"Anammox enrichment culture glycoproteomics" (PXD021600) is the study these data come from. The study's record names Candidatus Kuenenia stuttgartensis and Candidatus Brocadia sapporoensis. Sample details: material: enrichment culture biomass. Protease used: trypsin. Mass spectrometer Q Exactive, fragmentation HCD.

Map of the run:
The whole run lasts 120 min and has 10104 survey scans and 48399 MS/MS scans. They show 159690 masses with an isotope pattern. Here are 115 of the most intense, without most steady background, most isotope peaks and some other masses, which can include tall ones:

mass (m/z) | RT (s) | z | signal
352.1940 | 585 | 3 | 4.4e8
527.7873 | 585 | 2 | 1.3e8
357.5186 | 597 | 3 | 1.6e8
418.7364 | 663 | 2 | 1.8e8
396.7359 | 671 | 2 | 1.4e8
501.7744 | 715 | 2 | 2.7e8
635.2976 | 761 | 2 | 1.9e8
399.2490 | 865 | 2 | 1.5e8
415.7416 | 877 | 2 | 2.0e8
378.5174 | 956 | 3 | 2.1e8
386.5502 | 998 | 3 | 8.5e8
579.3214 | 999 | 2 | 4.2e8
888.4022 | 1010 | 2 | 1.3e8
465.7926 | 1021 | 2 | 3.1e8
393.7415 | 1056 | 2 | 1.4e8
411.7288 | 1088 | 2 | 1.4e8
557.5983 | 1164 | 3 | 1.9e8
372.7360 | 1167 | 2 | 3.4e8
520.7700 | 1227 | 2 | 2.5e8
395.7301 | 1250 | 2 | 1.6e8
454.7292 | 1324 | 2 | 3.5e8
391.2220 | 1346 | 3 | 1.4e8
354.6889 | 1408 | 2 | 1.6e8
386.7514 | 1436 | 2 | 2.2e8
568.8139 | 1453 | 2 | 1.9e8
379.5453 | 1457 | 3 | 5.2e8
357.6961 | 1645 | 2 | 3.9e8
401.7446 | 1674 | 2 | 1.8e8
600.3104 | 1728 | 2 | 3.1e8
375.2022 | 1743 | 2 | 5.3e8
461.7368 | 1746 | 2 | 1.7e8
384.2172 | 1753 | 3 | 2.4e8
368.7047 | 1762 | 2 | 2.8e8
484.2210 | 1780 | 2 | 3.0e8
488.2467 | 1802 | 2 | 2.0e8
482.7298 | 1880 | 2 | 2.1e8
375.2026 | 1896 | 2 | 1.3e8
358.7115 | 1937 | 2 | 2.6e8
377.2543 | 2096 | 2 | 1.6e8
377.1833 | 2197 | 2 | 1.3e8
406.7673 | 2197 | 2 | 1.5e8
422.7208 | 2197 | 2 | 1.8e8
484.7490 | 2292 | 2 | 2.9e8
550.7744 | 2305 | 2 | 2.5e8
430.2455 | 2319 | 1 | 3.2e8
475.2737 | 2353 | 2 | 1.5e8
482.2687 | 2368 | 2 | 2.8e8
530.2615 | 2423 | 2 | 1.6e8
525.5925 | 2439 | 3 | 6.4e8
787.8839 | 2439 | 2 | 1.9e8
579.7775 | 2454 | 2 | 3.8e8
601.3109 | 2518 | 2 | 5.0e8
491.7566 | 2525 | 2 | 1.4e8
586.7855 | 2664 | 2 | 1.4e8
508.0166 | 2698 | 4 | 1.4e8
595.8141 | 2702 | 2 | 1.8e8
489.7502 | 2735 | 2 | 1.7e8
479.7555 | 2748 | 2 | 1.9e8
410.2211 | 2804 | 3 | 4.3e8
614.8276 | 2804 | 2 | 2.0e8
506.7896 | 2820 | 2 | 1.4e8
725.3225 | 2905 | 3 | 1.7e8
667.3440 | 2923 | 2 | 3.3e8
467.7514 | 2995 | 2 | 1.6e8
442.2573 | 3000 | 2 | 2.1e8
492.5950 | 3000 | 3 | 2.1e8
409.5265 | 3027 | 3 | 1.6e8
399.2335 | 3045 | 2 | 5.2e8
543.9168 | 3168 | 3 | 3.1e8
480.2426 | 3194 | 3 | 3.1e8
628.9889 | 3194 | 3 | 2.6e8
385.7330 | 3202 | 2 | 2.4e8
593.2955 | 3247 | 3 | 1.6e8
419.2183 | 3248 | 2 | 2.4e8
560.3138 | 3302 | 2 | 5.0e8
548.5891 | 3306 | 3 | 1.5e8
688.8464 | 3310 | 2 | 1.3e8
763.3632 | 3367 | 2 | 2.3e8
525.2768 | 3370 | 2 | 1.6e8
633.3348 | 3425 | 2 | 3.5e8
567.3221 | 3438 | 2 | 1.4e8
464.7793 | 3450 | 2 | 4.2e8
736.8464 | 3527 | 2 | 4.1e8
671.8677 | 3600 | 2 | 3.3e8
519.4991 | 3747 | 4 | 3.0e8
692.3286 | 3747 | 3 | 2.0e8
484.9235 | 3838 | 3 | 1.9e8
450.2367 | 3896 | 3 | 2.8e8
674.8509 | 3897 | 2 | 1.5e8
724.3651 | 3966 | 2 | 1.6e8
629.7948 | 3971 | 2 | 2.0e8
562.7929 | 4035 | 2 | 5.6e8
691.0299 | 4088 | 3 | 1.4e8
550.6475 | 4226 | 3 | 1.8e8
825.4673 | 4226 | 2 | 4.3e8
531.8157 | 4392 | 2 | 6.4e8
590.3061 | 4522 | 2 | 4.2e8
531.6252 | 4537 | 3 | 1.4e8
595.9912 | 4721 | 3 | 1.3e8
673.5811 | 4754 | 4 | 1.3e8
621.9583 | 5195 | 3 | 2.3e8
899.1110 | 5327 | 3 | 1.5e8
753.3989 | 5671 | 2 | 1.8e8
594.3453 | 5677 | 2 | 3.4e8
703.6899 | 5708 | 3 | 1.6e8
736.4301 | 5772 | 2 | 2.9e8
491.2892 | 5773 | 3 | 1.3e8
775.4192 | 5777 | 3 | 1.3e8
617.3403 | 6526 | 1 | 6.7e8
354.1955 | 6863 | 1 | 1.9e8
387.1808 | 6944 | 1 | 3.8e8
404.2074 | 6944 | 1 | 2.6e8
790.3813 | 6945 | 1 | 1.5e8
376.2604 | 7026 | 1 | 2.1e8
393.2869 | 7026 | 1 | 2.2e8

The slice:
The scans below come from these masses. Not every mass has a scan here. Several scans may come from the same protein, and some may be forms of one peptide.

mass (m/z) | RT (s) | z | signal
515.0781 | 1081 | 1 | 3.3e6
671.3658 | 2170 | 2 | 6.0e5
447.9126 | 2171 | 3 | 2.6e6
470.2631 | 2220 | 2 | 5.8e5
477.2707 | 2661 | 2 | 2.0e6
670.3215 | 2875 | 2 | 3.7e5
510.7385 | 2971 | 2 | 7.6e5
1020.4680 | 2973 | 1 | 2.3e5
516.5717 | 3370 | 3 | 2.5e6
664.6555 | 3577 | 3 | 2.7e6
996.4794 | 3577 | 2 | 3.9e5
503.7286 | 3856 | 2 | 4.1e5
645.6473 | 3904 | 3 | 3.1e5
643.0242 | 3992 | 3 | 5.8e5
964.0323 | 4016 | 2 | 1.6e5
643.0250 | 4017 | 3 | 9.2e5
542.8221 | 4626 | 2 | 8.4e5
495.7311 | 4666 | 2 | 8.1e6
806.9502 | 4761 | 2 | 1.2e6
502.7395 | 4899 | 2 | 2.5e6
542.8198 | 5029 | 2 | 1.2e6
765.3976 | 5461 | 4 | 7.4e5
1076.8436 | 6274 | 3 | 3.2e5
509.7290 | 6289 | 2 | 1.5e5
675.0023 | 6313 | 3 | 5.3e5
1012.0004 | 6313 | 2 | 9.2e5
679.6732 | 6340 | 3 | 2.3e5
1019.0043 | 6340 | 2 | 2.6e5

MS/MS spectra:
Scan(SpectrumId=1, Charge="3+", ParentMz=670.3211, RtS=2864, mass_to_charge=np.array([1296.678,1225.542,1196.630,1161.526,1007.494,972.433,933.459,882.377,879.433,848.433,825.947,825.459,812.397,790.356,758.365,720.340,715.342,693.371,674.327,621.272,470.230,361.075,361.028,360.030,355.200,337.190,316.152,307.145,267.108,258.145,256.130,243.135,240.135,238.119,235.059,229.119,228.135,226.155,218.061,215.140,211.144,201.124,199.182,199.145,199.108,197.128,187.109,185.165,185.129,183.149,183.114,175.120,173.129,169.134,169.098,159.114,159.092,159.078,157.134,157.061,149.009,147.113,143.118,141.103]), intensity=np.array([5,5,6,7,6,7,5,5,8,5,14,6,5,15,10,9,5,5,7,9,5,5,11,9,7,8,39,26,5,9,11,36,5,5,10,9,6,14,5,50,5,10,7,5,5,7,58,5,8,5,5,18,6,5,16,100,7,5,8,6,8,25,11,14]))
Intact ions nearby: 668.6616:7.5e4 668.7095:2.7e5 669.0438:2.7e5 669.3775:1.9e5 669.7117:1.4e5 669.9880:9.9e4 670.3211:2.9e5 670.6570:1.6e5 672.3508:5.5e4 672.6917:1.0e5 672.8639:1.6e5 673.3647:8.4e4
Top hit: SVELPASVDM(+15.99)DKVNAEC(+57.02)K as its M+1 isotope, near certain, 99%
Protein: Strongly similar to small heat shock protein (hsp_4, A0A2C9CKA3, Kuenenia stuttgartiensis)
Assignments: 147.113 = y1, 307.145 = y2, 621.272 = y5, 720.340 = y6, 848.433 = y7, 790.356 = y14++, 187.109 = b2, 316.152 = b3, 1161.526 = y10-CH4SO, 758.365 = y14-CH4SO++, 169.098 = b2-H2O, 159.114 = a2, 159.078 = internal AS, 183.149 = internal LP-CO, 201.124 = internal VE-CO, 211.144 = internal LP, 215.140 = internal EL-CO, 229.119 = internal VE, 238.119 = internal PAS-H2O, 240.135 = internal ASV-H2O, 243.135 = internal EL, 256.130 = internal PAS, 258.145 = internal ASV, 355.200 = internal PASV, 470.230 = internal PASVD

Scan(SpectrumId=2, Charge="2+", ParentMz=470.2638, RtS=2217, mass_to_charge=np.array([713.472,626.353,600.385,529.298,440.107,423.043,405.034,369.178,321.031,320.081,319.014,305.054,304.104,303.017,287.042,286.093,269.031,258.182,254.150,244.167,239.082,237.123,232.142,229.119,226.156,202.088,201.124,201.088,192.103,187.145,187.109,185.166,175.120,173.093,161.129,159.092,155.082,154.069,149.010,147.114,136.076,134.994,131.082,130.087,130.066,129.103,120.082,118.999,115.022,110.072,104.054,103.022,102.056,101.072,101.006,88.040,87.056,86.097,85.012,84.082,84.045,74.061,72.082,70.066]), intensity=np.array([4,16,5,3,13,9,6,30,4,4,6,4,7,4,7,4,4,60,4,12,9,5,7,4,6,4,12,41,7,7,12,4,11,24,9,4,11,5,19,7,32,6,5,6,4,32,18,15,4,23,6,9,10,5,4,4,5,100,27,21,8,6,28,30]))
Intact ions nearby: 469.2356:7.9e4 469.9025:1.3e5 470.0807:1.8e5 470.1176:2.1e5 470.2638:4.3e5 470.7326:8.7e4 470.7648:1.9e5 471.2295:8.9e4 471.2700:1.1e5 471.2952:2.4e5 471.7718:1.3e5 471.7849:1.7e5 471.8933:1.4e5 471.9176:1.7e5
Top hit: AEIPGIDPK, near certain, 99%
Protein: Strongly similar to small heat shock protein (hsp_4, A0A2C9CKA3, Kuenenia stuttgartiensis)
Assignments: 147.114 = y1, 244.167 = y2, 529.298 = y5, 626.353 = y6, 201.088 = b2, 129.103 = y1-H2O, 130.087 = y1-NH3, 226.156 = y2-H2O, 173.093 = a2, 70.066 = imm. P, 84.045 = imm. E-H2O, 84.082 = imm. K-NH3, 86.097 = imm. L/I, 88.040 = imm. D, 102.056 = imm. E

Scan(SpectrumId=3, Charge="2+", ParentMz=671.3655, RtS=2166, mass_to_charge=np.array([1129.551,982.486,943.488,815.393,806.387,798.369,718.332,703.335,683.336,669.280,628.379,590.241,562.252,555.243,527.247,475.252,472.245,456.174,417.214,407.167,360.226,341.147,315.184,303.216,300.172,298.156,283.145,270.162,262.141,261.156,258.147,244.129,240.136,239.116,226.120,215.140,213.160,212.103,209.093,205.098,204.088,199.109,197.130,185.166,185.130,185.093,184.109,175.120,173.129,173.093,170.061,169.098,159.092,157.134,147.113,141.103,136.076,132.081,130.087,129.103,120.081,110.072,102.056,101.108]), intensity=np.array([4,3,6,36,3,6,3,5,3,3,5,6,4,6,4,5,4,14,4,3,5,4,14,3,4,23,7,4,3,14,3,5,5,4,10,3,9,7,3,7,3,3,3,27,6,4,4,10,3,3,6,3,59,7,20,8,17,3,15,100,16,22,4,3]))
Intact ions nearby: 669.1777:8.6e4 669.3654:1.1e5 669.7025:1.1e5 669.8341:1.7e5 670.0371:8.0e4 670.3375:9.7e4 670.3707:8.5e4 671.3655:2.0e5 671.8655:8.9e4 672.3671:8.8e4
Top hit: VLWKPNEDVNK, near certain, 99%
Protein: Putative NAD(P) oxidoreductase, FAD-containing subunit (KsCSTR_29670, Q1Q5P1, Kuenenia stuttgartiensis)
Assignments: 147.113 = y1, 261.156 = y2, 360.226 = y3, 475.252 = y4, 718.332 = y6, 815.393 = y7, 943.488 = y8, 472.245 = y8++, 1129.551 = y9, 213.160 = b2, 982.486 = b8, 129.103 = y1-H2O, 130.087 = y1-NH3, 244.129 = y2-NH3, 798.369 = y7-NH3, 185.166 = a2, 341.147 = internal PNE, 456.174 = internal PNED, 555.243 = internal PNEDV, 101.108 = imm. K, 102.056 = imm. E, 159.092 = imm. W

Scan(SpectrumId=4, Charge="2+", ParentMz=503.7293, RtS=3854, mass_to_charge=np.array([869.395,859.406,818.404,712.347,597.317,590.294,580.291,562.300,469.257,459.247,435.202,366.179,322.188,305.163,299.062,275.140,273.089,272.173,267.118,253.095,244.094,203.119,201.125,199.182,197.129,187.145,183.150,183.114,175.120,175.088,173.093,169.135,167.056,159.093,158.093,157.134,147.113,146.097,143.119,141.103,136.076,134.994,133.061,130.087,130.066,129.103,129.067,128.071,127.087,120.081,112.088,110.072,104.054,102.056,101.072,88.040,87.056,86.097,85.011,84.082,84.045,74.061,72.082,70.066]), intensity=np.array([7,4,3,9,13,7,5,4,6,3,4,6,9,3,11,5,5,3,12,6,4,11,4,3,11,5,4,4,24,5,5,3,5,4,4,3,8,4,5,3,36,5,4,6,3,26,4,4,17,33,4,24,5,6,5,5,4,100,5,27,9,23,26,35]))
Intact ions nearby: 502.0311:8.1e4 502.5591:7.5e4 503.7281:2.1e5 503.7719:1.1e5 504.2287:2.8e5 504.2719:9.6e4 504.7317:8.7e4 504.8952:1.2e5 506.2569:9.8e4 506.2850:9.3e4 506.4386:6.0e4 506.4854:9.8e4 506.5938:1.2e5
Top hit: M(+15.99)FDQFFR, near certain, 99%
Protein: Strongly similar to small heat shock protein (hsp_4, A0A2C9CKA3, Kuenenia stuttgartiensis)
Assignments: 175.120 = y1, 322.188 = y2, 469.257 = y3, 597.317 = y4, 712.347 = y5, 859.406 = y6, 158.093 = y1-NH3, 305.163 = y2-NH3, 580.291 = y4-NH3, 267.118 = a2, 84.045 = imm. Q-NH3, 88.040 = imm. D, 101.072 = imm. Q, 104.054 = imm. M, 112.088 = imm. R-NH3, 120.081 = imm. F

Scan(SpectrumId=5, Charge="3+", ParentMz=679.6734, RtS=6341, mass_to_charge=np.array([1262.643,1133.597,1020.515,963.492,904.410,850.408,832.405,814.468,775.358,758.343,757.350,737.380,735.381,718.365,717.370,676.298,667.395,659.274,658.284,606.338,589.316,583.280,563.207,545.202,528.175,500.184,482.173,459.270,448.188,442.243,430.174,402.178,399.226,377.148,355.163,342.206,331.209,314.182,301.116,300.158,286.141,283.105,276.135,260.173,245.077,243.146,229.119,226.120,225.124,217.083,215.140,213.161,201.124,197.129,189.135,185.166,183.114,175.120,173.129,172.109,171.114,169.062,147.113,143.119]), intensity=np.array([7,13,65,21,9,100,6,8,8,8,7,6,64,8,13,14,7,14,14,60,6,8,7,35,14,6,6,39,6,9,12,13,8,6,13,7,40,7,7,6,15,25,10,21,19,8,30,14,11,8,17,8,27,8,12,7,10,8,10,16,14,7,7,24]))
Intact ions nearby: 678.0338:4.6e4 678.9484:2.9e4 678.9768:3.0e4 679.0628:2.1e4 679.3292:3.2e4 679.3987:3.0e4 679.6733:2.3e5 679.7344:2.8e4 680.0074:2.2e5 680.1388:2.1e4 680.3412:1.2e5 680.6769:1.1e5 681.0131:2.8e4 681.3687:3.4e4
Top hit: EGNFDLVELGLDEFQAAR(+14.02), very likely, 90%
Protein: Putative NAD(P) oxidoreductase, FAD-containing subunit (KsCSTR_29670, Q1Q5P1, Kuenenia stuttgartiensis)
Assignments: 189.135 = y1, 260.173 = y2, 331.209 = y3, 459.270 = y4, 606.338 = y5, 735.381 = y6, 850.408 = y7, 963.492 = y8, 1020.515 = y9, 1133.597 = y10, 1262.643 = y11, 301.116 = b3, 448.188 = b4, 563.207 = b5, 676.298 = b6, 775.358 = b7, 904.410 = b8, 172.109 = y1-NH3, 243.146 = y2-NH3, 314.182 = y3-NH3, 442.243 = y4-NH3, 589.316 = y5-NH3, 717.370 = y6-H2O, 832.405 = y7-H2O, 169.062 = b2-H2O, 283.105 = b3-H2O, 430.174 = b4-H2O, 545.202 = b5-H2O, 658.284 = b6-H2O, 659.274 = b6-NH3, 757.350 = b7-H2O, 758.343 = b7-NH3, 143.119 = internal LG-CO, 171.114 = internal LG, 185.166 = internal LV-CO, 201.124 = internal DL-CO, 213.161 = internal LV, 217.083 = internal DE-CO, 229.119 = internal DL, 245.077 = internal DE, 276.135 = internal FQ, 286.141 = internal GLD, 300.158 = internal ELG, 342.206 = internal LVE, 377.148 = internal NFD, 399.226 = internal VELG

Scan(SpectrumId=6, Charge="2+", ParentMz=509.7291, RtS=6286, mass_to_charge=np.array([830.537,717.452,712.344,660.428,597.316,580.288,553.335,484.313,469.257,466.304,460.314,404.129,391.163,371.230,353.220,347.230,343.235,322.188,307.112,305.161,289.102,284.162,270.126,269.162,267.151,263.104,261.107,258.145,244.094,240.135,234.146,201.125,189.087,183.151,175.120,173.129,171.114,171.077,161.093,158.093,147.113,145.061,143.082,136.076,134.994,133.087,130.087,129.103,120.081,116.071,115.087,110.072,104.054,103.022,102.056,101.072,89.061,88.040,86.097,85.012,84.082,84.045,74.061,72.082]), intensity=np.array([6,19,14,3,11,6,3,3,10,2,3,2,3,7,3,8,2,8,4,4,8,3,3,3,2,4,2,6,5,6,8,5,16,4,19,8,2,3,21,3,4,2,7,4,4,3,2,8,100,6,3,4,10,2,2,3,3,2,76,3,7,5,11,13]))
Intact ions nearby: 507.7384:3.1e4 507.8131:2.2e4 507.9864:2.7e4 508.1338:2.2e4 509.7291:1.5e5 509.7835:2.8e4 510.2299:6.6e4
Compared with scan 4, the neutral mass is about 12.00 Da heavier. Shared peaks include that scan's y1, y2, y3, y4 and y5.
Top hit: (+27.99)-MFDQFFR, likely, 80%
Protein: Strongly similar to small heat shock protein (hsp_4, A0A2C9CKA3, Kuenenia stuttgartiensis), if the peptide is right
Assignments: 175.120 = y1, 322.188 = y2, 469.257 = y3, 597.316 = y4, 712.344 = y5, 307.112 = b2, 158.093 = y1-NH3, 305.161 = y2-NH3, 580.288 = y4-NH3, 289.102 = b2-H2O, 404.129 = b3-H2O, 391.163 = internal FDQ, 84.045 = imm. Q-NH3, 88.040 = imm. D, 101.072 = imm. Q, 104.054 = imm. M, 120.081 = imm. F

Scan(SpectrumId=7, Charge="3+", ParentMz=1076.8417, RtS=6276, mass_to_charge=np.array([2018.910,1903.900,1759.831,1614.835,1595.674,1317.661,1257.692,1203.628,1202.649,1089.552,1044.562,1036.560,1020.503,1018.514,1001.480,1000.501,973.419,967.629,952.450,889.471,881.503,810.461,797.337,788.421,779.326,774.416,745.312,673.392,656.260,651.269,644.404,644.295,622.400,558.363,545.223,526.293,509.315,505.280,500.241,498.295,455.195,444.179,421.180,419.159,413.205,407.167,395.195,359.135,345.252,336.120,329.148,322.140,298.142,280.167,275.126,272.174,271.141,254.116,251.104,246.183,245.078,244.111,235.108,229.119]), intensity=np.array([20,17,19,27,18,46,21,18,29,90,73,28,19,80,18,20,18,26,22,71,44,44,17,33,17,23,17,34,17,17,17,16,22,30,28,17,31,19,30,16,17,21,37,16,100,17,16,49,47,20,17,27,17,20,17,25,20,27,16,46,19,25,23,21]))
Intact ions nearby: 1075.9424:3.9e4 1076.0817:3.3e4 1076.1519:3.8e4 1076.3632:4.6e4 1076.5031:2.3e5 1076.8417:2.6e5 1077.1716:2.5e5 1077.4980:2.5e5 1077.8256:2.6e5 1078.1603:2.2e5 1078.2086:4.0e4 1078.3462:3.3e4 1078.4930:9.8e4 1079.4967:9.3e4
Top hit: GWDFSGFGQEAGTWSPSIDLAETDDNVVVK as its M+1 isotope, very likely, 90%
Assignments: 246.183 = y2, 345.252 = y3, 558.363 = y5, 673.392 = y6, 788.421 = y7, 889.471 = y8, 1018.514 = y9, 1089.552 = y10, 1202.649 = y11, 1317.661 = y12, 1614.835 = y15, 244.111 = b2, 359.135 = b3, 797.337 = b7, 1000.501 = y9-H2O, 1001.480 = y9-NH3, 779.326 = b7-H2O, 1595.674 = b15-H2O, 329.148 = internal QEA, 413.205 = internal PSID, 444.179 = internal DDNV, 526.293 = internal PSIDL

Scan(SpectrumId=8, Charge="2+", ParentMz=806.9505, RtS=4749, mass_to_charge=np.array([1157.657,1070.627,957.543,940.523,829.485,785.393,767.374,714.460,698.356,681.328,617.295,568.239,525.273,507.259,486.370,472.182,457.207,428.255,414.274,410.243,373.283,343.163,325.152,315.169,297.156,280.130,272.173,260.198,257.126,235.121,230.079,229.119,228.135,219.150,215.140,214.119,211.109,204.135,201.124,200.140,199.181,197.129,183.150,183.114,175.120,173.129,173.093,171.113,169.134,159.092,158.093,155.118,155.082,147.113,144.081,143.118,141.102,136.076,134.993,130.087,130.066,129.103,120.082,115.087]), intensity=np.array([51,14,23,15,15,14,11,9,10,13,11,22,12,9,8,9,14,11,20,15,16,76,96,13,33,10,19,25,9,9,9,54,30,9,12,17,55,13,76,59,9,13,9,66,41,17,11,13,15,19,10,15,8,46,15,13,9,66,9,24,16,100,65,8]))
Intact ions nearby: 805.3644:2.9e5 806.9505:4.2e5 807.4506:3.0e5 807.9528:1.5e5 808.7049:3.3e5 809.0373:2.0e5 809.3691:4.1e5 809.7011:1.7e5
Top hit: EVNISIQDNNLIIK, near certain, 99%
Protein: Strongly similar to small heat shock protein (hsp_4, A0A2C9CKA3, Kuenenia stuttgartiensis)
Assignments: 147.113 = y1, 260.198 = y2, 373.283 = y3, 486.370 = y4, 714.460 = y6, 829.485 = y7, 957.543 = y8, 1070.627 = y9, 1157.657 = y10, 229.119 = b2, 343.163 = b3, 129.103 = y1-H2O, 130.087 = y1-NH3, 940.523 = y8-NH3, 211.109 = b2-H2O, 325.152 = b3-H2O, 525.273 = b5-H2O, 201.124 = a2, 315.169 = a3, 200.140 = internal NI-CO, 214.119 = internal VN, 228.135 = internal NI, 230.079 = internal DN, 428.255 = internal NISI, 457.207 = internal DNNL, 472.182 = internal QDNN

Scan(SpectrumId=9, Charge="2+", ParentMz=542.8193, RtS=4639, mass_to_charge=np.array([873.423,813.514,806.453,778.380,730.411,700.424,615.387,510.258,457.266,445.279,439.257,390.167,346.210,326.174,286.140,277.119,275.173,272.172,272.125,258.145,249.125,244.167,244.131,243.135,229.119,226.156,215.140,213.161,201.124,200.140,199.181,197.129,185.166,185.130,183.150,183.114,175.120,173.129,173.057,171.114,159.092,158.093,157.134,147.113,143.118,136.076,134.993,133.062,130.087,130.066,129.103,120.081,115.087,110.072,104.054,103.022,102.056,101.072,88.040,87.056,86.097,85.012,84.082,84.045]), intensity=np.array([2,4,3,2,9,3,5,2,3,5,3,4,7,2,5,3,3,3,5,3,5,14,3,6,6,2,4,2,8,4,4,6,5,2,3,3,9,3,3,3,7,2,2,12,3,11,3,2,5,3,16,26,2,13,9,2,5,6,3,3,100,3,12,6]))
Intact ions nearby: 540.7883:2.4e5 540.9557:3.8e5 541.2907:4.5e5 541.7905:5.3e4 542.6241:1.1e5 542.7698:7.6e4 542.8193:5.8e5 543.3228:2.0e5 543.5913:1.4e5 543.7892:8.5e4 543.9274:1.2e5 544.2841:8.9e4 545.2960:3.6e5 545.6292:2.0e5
Top hit: N(+0.98)GVLEITLPK, likely, 65% or QIIDGLVAQK, long shot, 20%
The evidence is split between these peptides.
Protein: Strongly similar to small heat shock protein (hsp_4, A0A2C9CKA3, Kuenenia stuttgartiensis), if the peptide is right
Assignments, taking the likeliest candidate: 147.113 = y1, 244.167 = y2, 700.424 = y6, 813.514 = y7, 173.057 = b2, 272.125 = b3, 129.103 = y1-H2O, 130.087 = y1-NH3, 226.156 = y2-H2O, 88.040 = a1, 244.131 = a3, 457.266 = internal LEIT, 84.045 = imm. E-H2O, 84.082 = imm. K-NH3, 86.097 = imm. L/I, 102.056 = imm. E

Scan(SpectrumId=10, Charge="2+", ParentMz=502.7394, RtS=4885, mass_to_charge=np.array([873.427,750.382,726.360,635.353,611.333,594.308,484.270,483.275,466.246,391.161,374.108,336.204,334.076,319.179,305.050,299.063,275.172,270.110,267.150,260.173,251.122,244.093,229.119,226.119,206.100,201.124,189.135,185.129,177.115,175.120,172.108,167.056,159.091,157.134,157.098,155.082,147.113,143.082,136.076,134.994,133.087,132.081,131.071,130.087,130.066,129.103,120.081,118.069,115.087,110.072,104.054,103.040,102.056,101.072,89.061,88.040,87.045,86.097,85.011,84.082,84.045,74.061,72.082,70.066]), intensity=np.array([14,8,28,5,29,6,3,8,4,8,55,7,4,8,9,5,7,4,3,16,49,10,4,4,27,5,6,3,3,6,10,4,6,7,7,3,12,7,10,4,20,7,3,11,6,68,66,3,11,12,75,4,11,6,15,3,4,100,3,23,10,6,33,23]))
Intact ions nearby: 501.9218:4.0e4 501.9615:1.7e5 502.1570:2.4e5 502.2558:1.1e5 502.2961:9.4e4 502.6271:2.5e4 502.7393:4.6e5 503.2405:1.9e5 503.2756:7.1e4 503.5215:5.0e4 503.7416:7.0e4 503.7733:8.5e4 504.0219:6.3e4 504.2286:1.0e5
Top hit: MFDQFFR(+14.02), very likely, 90%
Protein: Strongly similar to small heat shock protein (hsp_4, A0A2C9CKA3, Kuenenia stuttgartiensis)
Assignments: 189.135 = y1, 336.204 = y2, 483.275 = y3, 611.333 = y4, 726.360 = y5, 873.427 = y6, 172.108 = y1-NH3, 319.179 = y2-NH3, 466.246 = y3-NH3, 594.308 = y4-NH3, 251.122 = a2, 391.161 = internal FDQ, 84.045 = imm. Q-NH3, 88.040 = imm. D, 101.072 = imm. Q, 104.054 = imm. M, 120.081 = imm. F

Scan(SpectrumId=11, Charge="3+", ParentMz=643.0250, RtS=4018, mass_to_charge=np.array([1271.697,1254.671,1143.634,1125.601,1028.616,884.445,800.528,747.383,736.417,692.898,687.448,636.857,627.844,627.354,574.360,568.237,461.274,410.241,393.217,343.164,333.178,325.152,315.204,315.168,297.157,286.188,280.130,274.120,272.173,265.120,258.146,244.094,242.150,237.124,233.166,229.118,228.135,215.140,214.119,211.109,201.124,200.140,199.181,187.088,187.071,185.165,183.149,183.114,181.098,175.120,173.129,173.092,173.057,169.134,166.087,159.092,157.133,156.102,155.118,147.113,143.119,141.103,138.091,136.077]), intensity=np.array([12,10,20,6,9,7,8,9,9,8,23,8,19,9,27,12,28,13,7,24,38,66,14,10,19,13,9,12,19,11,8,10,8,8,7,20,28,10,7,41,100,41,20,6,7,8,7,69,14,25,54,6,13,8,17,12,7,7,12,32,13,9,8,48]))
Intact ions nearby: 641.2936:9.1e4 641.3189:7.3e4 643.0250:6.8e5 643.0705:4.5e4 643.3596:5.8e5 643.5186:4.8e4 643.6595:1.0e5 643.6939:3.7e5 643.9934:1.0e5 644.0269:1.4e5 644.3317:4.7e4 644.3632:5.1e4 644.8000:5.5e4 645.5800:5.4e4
Compared with scan 8, the neutral mass is about 314.17 Da heavier. Recurring here: that scan's b2, b3 and y1. Shifted by that mass: scan 8's y2 to 574.360 (y5 here), y3 to 687.448 (y6 here), y4 to 800.528 (y7 here), y6 to 1028.616 (y9 here), y7 to 1143.634 (y10 here).
Top hit: EVNISIQDNNLIIKGEK, near certain, 99%
Protein: Strongly similar to small heat shock protein (hsp_4, A0A2C9CKA3, Kuenenia stuttgartiensis)
Assignments: 147.113 = y1, 333.178 = y3, 461.274 = y4, 574.360 = y5, 687.448 = y6, 800.528 = y7, 1028.616 = y9, 1143.634 = y10, 1271.697 = y11, 692.898 = y12++, 736.417 = y13++, 229.118 = b2, 343.164 = b3, 258.146 = y2-H2O, 1254.671 = y11-NH3, 627.354 = y11-H2O++, 627.844 = y11-NH3++, 211.109 = b2-H2O, 325.152 = b3-H2O, 201.124 = a2, 315.168 = a3, 187.071 = internal GE, 200.140 = internal NI-CO, 214.119 = internal VN, 228.135 = internal NI, 242.150 = internal IQ, 244.094 = internal QD

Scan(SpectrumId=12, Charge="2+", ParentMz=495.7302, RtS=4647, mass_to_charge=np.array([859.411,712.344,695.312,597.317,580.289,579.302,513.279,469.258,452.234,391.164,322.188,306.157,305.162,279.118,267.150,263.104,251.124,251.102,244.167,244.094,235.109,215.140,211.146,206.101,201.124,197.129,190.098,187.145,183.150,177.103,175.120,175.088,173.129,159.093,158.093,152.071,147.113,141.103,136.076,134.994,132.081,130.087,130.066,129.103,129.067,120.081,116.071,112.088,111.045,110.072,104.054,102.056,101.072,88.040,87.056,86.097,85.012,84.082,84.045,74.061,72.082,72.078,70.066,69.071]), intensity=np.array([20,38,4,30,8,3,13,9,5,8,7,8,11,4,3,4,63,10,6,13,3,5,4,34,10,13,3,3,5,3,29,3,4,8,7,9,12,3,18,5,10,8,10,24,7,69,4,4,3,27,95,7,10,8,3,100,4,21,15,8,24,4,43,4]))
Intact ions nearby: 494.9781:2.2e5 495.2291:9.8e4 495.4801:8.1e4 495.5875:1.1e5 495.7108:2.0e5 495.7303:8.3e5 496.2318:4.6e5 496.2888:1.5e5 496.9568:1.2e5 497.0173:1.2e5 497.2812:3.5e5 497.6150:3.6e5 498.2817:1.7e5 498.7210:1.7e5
Against scan 10, this peptide measures about 14.02 Da lighter. Shifted by that mass: scan 10's y1 to 175.120, y2 to 322.188, y3 to 469.258, y4 to 597.317, y5 to 712.344.
Top hit: MFDQFFR, near certain, 99%
Protein: Strongly similar to small heat shock protein (hsp_4, A0A2C9CKA3, Kuenenia stuttgartiensis)
Assignments: 175.120 = y1, 322.188 = y2, 469.258 = y3, 597.317 = y4, 712.344 = y5, 859.411 = y6, 279.118 = b2, 158.093 = y1-NH3, 305.162 = y2-NH3, 452.234 = y3-NH3, 579.302 = y4-H2O, 580.289 = y4-NH3, 695.312 = y5-NH3, 251.124 = a2, 235.109 = internal FD-CO, 244.094 = internal DQ, 263.104 = internal FD, 391.164 = internal FDQ, 84.045 = imm. Q-NH3, 88.040 = imm. D, 101.072 = imm. Q, 104.054 = imm. M, 112.088 = imm. R-NH3, 120.081 = imm. F

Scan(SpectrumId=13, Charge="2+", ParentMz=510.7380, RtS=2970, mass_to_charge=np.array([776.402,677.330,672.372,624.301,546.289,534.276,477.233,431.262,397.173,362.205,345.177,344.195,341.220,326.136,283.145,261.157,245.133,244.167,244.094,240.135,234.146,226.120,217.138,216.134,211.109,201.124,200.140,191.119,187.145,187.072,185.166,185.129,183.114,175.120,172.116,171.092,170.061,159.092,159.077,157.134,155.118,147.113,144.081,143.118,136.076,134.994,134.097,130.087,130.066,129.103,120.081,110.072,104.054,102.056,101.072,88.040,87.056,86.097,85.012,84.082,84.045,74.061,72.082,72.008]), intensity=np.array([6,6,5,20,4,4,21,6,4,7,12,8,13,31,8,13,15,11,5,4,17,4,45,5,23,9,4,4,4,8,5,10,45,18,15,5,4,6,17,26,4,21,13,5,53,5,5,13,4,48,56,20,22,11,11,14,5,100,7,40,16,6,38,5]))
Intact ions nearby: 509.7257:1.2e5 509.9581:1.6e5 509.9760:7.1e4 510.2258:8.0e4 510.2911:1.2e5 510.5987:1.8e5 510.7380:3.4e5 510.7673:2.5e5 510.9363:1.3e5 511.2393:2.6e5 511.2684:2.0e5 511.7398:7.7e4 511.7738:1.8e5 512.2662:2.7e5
Top hit: (-17.03)-QVDAFDQSK, near certain, 99%
Protein: Putative NAD(P) oxidoreductase, FAD-containing subunit (KsCSTR_29670, Q1Q5P1, Kuenenia stuttgartiensis)
Assignments: 147.113 = y1, 234.146 = y2, 362.205 = y3, 477.233 = y4, 624.301 = y5, 211.109 = b2, 326.136 = b3, 397.173 = b4, 129.103 = y1-H2O, 130.087 = y1-NH3, 216.134 = y2-H2O, 344.195 = y3-H2O, 345.177 = y3-NH3, 677.330 = y6-H2O, 84.045 = a1, 183.114 = a2, 72.082 = imm. V, 84.082 = imm. K-NH3, 88.040 = imm. D, 101.072 = imm. Q, 120.081 = imm. F

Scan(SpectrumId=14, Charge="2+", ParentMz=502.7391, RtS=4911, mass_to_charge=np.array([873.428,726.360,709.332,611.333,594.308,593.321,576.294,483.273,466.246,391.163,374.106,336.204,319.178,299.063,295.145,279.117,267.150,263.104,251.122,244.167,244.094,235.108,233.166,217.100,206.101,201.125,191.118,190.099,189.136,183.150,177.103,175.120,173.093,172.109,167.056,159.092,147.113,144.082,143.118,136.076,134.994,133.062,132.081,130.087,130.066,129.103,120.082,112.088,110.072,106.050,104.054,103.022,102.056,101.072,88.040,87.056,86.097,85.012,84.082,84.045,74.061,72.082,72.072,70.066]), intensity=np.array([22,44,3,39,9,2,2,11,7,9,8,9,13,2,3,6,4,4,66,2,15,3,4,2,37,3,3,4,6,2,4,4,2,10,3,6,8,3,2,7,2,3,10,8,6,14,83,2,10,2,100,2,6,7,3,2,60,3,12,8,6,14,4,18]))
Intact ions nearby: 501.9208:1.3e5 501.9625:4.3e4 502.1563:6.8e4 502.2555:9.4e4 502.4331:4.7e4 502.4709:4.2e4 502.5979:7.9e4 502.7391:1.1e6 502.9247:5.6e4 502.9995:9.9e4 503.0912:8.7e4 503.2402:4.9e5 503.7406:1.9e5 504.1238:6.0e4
The same precursor as scan 10 and at about the same time. Recurring here: that scan's y1, y2, y3, y4, y5 and y6.
Top hit: MFDQFFR(+14.02), very likely, 90%
Protein: Strongly similar to small heat shock protein (hsp_4, A0A2C9CKA3, Kuenenia stuttgartiensis)
Assignments: 189.136 = y1, 336.204 = y2, 483.273 = y3, 611.333 = y4, 726.360 = y5, 873.428 = y6, 279.117 = b2, 172.109 = y1-NH3, 319.178 = y2-NH3, 466.246 = y3-NH3, 593.321 = y4-H2O, 594.308 = y4-NH3, 709.332 = y5-NH3, 251.122 = a2, 235.108 = internal FD-CO, 244.094 = internal DQ, 263.104 = internal FD, 267.150 = internal FF-CO, 295.145 = internal FF, 391.163 = internal FDQ, 84.045 = imm. Q-NH3, 88.040 = imm. D, 101.072 = imm. Q, 104.054 = imm. M, 120.082 = imm. F

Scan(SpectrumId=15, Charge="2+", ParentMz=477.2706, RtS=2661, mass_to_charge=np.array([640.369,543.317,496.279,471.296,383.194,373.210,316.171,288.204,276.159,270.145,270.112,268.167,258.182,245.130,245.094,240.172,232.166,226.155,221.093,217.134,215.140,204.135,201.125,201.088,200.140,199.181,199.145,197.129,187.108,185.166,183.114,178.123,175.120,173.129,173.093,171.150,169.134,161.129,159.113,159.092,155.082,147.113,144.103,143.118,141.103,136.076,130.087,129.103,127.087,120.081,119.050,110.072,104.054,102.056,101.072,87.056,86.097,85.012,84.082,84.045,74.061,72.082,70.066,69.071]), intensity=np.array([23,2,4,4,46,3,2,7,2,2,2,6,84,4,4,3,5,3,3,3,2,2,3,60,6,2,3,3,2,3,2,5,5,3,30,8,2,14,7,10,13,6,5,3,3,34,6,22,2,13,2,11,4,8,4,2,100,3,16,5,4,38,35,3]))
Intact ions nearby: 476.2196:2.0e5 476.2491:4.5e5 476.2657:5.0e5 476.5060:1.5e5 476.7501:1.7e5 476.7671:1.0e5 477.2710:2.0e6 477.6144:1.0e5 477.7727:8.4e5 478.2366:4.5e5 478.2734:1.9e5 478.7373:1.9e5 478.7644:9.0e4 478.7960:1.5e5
Top hit: unidentified

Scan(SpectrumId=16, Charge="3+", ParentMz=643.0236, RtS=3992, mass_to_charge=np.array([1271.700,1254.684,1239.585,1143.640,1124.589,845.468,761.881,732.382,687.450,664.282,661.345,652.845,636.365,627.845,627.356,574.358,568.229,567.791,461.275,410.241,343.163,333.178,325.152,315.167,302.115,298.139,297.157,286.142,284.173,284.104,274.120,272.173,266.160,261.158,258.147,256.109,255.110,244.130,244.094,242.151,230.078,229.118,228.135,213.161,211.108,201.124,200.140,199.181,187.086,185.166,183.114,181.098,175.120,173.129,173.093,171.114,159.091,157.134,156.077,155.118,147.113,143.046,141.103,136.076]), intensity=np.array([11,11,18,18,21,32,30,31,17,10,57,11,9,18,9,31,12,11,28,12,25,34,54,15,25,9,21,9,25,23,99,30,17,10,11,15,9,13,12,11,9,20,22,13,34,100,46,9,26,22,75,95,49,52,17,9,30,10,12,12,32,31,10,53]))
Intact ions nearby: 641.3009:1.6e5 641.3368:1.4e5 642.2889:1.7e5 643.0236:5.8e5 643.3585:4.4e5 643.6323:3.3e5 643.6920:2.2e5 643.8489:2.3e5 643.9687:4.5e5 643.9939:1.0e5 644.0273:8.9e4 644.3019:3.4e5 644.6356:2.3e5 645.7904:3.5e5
The same precursor as scan 11 and at about the same time. The peaks in common include that scan's b3, y1, y3, y4, y5, y6, y10 and y11.
Top hit: EVNISIQDNNLIIKGEK, near certain, 99%
Protein: Strongly similar to small heat shock protein (hsp_4, A0A2C9CKA3, Kuenenia stuttgartiensis)
Assignments: 147.113 = y1, 333.178 = y3, 461.275 = y4, 574.358 = y5, 687.450 = y6, 1143.640 = y10, 1271.700 = y11, 229.118 = b2, 343.163 = b3, 258.147 = y2-H2O, 1254.684 = y11-NH3, 627.356 = y11-H2O++, 627.845 = y11-NH3++, 211.108 = b2-H2O, 325.152 = b3-H2O, 201.124 = a2, 315.167 = a3

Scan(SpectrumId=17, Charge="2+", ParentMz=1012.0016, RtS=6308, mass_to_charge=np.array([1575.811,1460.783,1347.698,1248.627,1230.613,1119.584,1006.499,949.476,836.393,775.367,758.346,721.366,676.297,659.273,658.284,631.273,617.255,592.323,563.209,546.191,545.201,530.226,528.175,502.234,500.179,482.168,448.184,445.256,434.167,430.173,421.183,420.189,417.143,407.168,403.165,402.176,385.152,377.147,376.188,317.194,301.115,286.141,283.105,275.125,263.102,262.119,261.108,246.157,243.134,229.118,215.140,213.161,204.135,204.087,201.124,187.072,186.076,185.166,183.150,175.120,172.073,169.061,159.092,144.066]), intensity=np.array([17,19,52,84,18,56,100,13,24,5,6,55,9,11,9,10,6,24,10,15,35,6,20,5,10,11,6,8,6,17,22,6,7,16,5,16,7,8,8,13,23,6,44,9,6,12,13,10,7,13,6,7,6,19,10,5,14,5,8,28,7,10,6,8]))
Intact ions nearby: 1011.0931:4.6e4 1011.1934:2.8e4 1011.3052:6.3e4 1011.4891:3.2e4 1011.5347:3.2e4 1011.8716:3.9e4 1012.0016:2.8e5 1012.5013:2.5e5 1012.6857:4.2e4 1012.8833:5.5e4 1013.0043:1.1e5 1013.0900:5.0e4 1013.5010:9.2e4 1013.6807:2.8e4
Relative to scan 5, this peptide measures about 14.01 Da lighter. Recurring here: that scan's b3, b4, b5, b6 and b7. Shifted by that mass: that scan's y1 to 175.120, y2 to 246.157, y3 to 317.194, y4 to 445.256, y5 to 592.323.
Top hit: EGNFDLVELGLDEFQAAR, near certain, 99%
Protein: Putative NAD(P) oxidoreductase, FAD-containing subunit (KsCSTR_29670, Q1Q5P1, Kuenenia stuttgartiensis)
Assignments: 175.120 = y1, 246.157 = y2, 317.194 = y3, 445.256 = y4, 592.323 = y5, 721.366 = y6, 836.393 = y7, 949.476 = y8, 1006.499 = y9, 1119.584 = y10, 1248.627 = y11, 1347.698 = y12, 1460.783 = y13, 1575.811 = y14, 187.072 = b2, 301.115 = b3, 448.184 = b4, 563.209 = b5, 676.297 = b6, 775.367 = b7, 1230.613 = y11-H2O, 169.061 = b2-H2O, 283.105 = b3-H2O, 430.173 = b4-H2O, 545.201 = b5-H2O, 658.284 = b6-H2O, 659.273 = b6-NH3, 758.346 = b7-NH3, 420.189 = a4, 172.073 = internal GN, 185.166 = internal LV-CO, 201.124 = internal DL-CO, 213.161 = internal LV, 215.140 = internal EL-CO, 229.118 = internal DL, 243.134 = internal EL, 262.119 = internal NF, 263.102 = internal FD, 286.141 = internal GLD, 376.188 = internal FDL, 377.147 = internal NFD, 434.167 = internal GNFD

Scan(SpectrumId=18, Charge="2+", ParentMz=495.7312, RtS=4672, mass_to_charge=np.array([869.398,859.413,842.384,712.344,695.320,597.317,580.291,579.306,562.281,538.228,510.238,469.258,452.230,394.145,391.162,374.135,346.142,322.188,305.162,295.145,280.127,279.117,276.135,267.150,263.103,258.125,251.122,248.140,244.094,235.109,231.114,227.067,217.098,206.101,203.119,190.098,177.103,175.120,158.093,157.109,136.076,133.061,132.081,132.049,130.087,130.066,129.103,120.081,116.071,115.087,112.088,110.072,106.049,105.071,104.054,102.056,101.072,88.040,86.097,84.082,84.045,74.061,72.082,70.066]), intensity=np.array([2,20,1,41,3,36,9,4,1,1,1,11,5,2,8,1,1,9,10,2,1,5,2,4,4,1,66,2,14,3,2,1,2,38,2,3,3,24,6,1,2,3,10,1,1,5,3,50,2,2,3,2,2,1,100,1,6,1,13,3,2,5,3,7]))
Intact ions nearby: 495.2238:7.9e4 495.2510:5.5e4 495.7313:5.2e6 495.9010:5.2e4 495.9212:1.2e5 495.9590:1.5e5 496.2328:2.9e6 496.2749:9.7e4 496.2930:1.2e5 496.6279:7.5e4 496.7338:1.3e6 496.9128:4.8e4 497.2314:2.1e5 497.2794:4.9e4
Same precursor as scan 12 and at about the same time. The peaks in common include that scan's b2, y1, y2, y3, y4, y5 and y6.
Top hit: MFDQFFR, near certain, 99%
Protein: Strongly similar to small heat shock protein (hsp_4, A0A2C9CKA3, Kuenenia stuttgartiensis)
Assignments: 175.120 = y1, 322.188 = y2, 469.258 = y3, 597.317 = y4, 712.344 = y5, 859.413 = y6, 279.117 = b2, 394.145 = b3, 157.109 = y1-H2O, 158.093 = y1-NH3, 305.162 = y2-NH3, 452.230 = y3-NH3, 579.306 = y4-H2O, 580.291 = y4-NH3, 695.320 = y5-NH3, 842.384 = y6-NH3, 251.122 = a2, 235.109 = internal FD-CO, 244.094 = internal DQ, 248.140 = internal QF-CO, 263.103 = internal FD, 267.150 = internal FF-CO, 276.135 = internal QF, 295.145 = internal FF, 391.162 = internal FDQ, 538.228 = internal FDQF, 84.045 = imm. Q-NH3, 88.040 = imm. D, 101.072 = imm. Q, 104.054 = imm. M, 112.088 = imm. R-NH3, 120.081 = imm. F

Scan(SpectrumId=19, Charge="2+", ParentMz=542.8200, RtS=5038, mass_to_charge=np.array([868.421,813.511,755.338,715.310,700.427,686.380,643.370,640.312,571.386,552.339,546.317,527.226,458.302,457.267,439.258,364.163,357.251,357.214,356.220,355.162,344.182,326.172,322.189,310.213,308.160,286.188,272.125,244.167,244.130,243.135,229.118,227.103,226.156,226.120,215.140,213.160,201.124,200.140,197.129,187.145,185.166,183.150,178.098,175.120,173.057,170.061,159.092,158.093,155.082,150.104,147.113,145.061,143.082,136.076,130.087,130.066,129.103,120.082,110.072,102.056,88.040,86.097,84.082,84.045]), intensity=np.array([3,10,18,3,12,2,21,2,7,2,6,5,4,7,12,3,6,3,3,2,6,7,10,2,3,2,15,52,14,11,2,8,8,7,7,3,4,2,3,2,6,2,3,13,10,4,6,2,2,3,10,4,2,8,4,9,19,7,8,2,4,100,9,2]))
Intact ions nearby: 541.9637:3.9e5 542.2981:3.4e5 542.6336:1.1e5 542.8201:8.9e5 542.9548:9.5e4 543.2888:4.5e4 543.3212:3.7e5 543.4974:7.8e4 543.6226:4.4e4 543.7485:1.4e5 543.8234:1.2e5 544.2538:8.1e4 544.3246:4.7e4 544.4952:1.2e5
Top hit: N(+0.98)GVLEITLPK, near certain, 98%
Protein: Strongly similar to small heat shock protein (hsp_4, A0A2C9CKA3, Kuenenia stuttgartiensis)
Assignments: 147.113 = y1, 244.167 = y2, 357.251 = y3, 458.302 = y4, 571.386 = y5, 700.427 = y6, 813.511 = y7, 173.057 = b2, 272.125 = b3, 129.103 = y1-H2O, 130.087 = y1-NH3, 226.156 = y2-H2O, 88.040 = a1, 145.061 = a2, 244.130 = a3, 185.166 = internal VL-CO, 187.145 = internal IT-CO, 197.129 = internal IT-H2O, 213.160 = internal VL, 215.140 = internal IT, 243.135 = internal LE, 326.172 = internal EIT-H2O, 344.182 = internal EIT, 356.220 = internal LEI, 457.267 = internal LEIT, 84.045 = imm. E-H2O, 84.082 = imm. K-NH3, 86.097 = imm. L/I, 102.056 = imm. E

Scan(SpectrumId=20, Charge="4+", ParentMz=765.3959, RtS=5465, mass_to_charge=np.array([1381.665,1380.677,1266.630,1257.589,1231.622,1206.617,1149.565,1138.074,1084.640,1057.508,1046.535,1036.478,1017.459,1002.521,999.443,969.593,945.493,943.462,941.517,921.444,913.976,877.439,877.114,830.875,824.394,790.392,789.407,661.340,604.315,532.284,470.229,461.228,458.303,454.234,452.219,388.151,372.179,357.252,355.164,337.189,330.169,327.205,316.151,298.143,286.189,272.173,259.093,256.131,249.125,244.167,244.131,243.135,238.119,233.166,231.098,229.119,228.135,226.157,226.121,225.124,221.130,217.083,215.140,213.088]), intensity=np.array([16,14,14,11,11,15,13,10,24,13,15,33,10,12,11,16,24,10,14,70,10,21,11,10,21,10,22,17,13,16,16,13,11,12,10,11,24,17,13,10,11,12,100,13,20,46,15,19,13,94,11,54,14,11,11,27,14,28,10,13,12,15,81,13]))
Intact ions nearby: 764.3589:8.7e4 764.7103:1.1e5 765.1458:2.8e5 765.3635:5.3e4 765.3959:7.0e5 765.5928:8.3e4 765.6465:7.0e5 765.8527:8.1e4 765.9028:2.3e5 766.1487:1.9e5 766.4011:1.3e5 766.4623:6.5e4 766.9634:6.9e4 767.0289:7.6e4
Top hit: SVELPASVDMDKVNAEC(+57.02)KN(+0.98)GVLEITLPK as its M+1 isotope, very likely, 85%
Protein: Strongly similar to small heat shock protein (hsp_4, A0A2C9CKA3, Kuenenia stuttgartiensis)
Assignments: 244.167 = y2, 357.252 = y3, 458.303 = y4, 286.189 = y5++, 969.593 = y9, 1084.640 = y10, 1138.074 = y20++, 1266.630 = y23++, 877.114 = y24+++, 316.151 = b3, 226.157 = y2-H2O, 298.143 = b3-H2O, 1036.478 = b19-NH3++, 238.119 = internal PAS-H2O, 256.131 = internal PAS, 470.229 = internal PASVD

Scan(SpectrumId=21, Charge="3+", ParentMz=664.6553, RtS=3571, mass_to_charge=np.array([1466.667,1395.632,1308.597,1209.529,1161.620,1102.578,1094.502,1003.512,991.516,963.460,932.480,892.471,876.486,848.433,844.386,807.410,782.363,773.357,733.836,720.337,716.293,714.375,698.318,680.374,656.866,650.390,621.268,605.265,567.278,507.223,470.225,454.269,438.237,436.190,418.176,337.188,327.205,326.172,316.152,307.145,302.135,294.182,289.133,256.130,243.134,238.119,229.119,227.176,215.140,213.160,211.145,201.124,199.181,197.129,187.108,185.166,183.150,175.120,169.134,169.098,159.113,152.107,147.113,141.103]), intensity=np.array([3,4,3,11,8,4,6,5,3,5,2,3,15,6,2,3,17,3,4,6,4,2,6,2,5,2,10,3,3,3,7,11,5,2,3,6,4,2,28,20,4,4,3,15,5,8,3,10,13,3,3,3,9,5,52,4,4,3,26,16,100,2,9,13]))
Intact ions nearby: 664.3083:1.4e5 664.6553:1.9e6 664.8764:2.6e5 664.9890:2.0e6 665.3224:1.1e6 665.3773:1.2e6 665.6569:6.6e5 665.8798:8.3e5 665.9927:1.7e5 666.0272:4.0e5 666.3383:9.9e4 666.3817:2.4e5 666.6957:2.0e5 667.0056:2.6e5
Top hit: SVELPASVDMDKVNAEC(+57.02)K, near certain, 99%
Protein: Strongly similar to small heat shock protein (hsp_4, A0A2C9CKA3, Kuenenia stuttgartiensis)
Assignments: 147.113 = y1, 307.145 = y2, 436.190 = y3, 507.223 = y4, 621.268 = y5, 720.337 = y6, 848.433 = y7, 963.460 = y8, 1094.502 = y9, 1209.529 = y10, 605.265 = y10++, 1308.597 = y11, 1395.632 = y12, 698.318 = y12++, 1466.667 = y13, 733.836 = y13++, 782.363 = y14++, 187.108 = b2, 316.152 = b3, 289.133 = y2-H2O, 418.176 = y3-H2O, 302.135 = y5-H2O++, 773.357 = y14-H2O++, 169.098 = b2-H2O, 159.113 = a2, 183.150 = internal LP-CO, 201.124 = internal VE-CO, 211.145 = internal LP, 215.140 = internal EL-CO, 229.119 = internal VE, 238.119 = internal PAS-H2O, 243.134 = internal EL, 256.130 = internal PAS, 470.225 = internal PASVD

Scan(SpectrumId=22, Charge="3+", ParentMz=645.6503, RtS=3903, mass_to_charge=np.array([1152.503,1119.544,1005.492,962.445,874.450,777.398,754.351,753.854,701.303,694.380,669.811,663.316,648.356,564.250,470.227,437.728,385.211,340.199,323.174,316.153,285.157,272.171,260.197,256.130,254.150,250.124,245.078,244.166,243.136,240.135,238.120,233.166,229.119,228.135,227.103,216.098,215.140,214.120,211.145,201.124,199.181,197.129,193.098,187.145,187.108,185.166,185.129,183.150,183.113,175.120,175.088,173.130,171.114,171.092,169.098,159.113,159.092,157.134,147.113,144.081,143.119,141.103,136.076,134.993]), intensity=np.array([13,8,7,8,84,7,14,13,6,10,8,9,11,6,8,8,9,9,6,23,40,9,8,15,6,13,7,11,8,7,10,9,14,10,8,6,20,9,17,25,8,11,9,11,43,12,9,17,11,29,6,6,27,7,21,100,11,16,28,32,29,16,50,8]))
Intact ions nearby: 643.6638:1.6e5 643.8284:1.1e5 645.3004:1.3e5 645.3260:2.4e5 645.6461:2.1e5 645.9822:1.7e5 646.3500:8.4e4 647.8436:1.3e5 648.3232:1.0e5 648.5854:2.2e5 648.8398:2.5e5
Compared with scan 21, this peptide measures about 57.01 Da lighter. Recurring here: that scan's b2, b3 and y1. Moved by the same mass, divided by the ion's charge: that scan's y2 to 250.124, y5 to 564.250, y6 to 663.316, y10 to 1152.503, y12++ to 669.811.
Top hit: SVELPASVDMDKVNAECK, near certain, 99%
Protein: Strongly similar to small heat shock protein (hsp_4, A0A2C9CKA3, Kuenenia stuttgartiensis)
Assignments: 147.113 = y1, 250.124 = y2, 564.250 = y5, 663.316 = y6, 1152.503 = y10, 669.811 = y12++, 753.854 = y14++, 187.108 = b2, 316.153 = b3, 169.098 = b2-H2O, 159.113 = a2, 238.120 = internal PAS-H2O, 256.130 = internal PAS, 285.157 = internal VNA, 470.227 = internal PASVD, 754.351 = y14++ iso1

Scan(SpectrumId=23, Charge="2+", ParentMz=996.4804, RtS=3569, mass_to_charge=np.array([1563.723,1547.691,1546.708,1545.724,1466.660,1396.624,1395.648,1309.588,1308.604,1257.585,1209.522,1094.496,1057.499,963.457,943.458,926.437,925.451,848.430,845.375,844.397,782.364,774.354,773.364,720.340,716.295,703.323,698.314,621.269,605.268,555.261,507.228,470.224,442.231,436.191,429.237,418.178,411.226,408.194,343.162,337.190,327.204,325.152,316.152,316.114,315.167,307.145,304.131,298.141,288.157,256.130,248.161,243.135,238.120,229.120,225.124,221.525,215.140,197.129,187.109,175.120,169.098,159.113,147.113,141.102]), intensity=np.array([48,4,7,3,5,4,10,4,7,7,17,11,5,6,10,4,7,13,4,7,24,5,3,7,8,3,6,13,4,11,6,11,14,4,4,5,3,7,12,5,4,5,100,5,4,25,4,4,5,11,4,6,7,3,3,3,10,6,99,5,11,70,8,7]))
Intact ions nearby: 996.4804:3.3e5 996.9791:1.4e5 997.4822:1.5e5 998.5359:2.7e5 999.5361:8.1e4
Same neutral mass as scan 21, in a different charge state and at about the same time. The peaks in common include that scan's y9, y10, y10++, y11, y12, y12++, y13 and y14++.
Top hit: SVELPASVDMDKVNAEC(+57.02)K, near certain, 99%
Protein: Strongly similar to small heat shock protein (hsp_4, A0A2C9CKA3, Kuenenia stuttgartiensis)
Assignments: 147.113 = y1, 307.145 = y2, 436.191 = y3, 507.228 = y4, 621.269 = y5, 720.340 = y6, 848.430 = y7, 963.457 = y8, 1094.496 = y9, 1209.522 = y10, 605.268 = y10++, 1308.604 = y11, 1395.648 = y12, 698.314 = y12++, 1466.660 = y13, 1563.723 = y14, 782.364 = y14++, 187.109 = b2, 316.152 = b3, 429.237 = b4, 418.178 = y3-H2O, 1545.724 = y14-H2O, 1546.708 = y14-NH3, 773.364 = y14-H2O++, 169.098 = b2-H2O, 298.141 = b3-H2O, 411.226 = b4-H2O, 159.113 = a2, 288.157 = a3, 215.140 = internal EL-CO, 225.124 = internal EL-H2O, 229.120 = internal VE, 238.120 = internal PAS-H2O, 243.135 = internal EL, 256.130 = internal PAS, 470.224 = internal PASVD

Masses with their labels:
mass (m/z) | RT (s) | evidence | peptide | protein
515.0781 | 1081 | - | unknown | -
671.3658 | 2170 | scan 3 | VLWKPNEDVNK | Putative NAD(P) oxidoreductase, FAD-containing subunit (Q1Q5P1)
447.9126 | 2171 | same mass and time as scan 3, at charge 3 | VLWKPNEDVNK | Putative NAD(P) oxidoreductase, FAD-containing subunit (Q1Q5P1)
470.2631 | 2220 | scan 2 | AEIPGIDPK | Strongly similar to small heat shock protein (A0A2C9CKA3)
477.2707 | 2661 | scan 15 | unknown | -
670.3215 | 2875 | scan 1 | SVELPASVDM(+15.99)DKVNAEC(+57.02)K as its M+1 isotope | Strongly similar to small heat shock protein (A0A2C9CKA3)
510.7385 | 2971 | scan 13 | (-17.03)-QVDAFDQSK | Putative NAD(P) oxidoreductase, FAD-containing subunit (Q1Q5P1)
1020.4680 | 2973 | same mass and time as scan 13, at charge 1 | (-17.03)-QVDAFDQSK | Putative NAD(P) oxidoreductase, FAD-containing subunit (Q1Q5P1)
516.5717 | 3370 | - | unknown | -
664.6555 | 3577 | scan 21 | SVELPASVDMDKVNAEC(+57.02)K | Strongly similar to small heat shock protein (A0A2C9CKA3)
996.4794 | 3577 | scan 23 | SVELPASVDMDKVNAEC(+57.02)K | Strongly similar to small heat shock protein (A0A2C9CKA3)
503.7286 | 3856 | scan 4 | M(+15.99)FDQFFR | Strongly similar to small heat shock protein (A0A2C9CKA3)
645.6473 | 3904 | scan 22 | SVELPASVDMDKVNAECK | Strongly similar to small heat shock protein (A0A2C9CKA3)
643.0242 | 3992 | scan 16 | EVNISIQDNNLIIKGEK | Strongly similar to small heat shock protein (A0A2C9CKA3)
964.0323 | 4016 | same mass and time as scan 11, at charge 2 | EVNISIQDNNLIIKGEK | Strongly similar to small heat shock protein (A0A2C9CKA3)
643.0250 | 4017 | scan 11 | EVNISIQDNNLIIKGEK | Strongly similar to small heat shock protein (A0A2C9CKA3)
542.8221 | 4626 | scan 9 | N(+0.98)GVLEITLPK (uncertain) | Strongly similar to small heat shock protein (A0A2C9CKA3), if the peptide is right
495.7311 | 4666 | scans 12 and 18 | MFDQFFR | Strongly similar to small heat shock protein (A0A2C9CKA3)
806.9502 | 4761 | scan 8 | EVNISIQDNNLIIK | Strongly similar to small heat shock protein (A0A2C9CKA3)
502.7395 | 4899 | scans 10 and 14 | MFDQFFR(+14.02) | Strongly similar to small heat shock protein (A0A2C9CKA3)
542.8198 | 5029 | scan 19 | N(+0.98)GVLEITLPK | Strongly similar to small heat shock protein (A0A2C9CKA3)
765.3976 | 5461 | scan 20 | SVELPASVDMDKVNAEC(+57.02)KN(+0.98)GVLEITLPK as its M+1 isotope | Strongly similar to small heat shock protein (A0A2C9CKA3)
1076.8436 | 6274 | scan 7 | GWDFSGFGQEAGTWSPSIDLAETDDNVVVK as its M+1 isotope | -
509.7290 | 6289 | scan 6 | (+27.99)-MFDQFFR (uncertain) | Strongly similar to small heat shock protein (A0A2C9CKA3), if the peptide is right
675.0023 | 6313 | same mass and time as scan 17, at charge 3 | EGNFDLVELGLDEFQAAR | Putative NAD(P) oxidoreductase, FAD-containing subunit (Q1Q5P1)
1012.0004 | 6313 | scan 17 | EGNFDLVELGLDEFQAAR | Putative NAD(P) oxidoreductase, FAD-containing subunit (Q1Q5P1)
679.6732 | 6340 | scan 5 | EGNFDLVELGLDEFQAAR(+14.02) | Putative NAD(P) oxidoreductase, FAD-containing subunit (Q1Q5P1)
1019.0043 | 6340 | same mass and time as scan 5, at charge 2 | EGNFDLVELGLDEFQAAR(+14.02) | Putative NAD(P) oxidoreductase, FAD-containing subunit (Q1Q5P1)

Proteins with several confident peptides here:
- Scans 1, 2, 4, 8, 10, 11, 12, 14, 16, 18, 19, 20, 21, 22 and 23: 7 peptides of Strongly similar to small heat shock protein (hsp_4, A0A2C9CKA3, Kuenenia stuttgartiensis). These scans cover residues 21-27, 58-83 and 107-134 of its 148 residues. Scans 6 and 9 may belong here too.
- Scans 3, 5, 13 and 17: 3 peptides of Putative NAD(P) oxidoreductase, FAD-containing subunit (KsCSTR_29670, Q1Q5P1, Kuenenia stuttgartiensis). These scans cover residues 470-487, 523-531 and 569-579 of its 581 residues.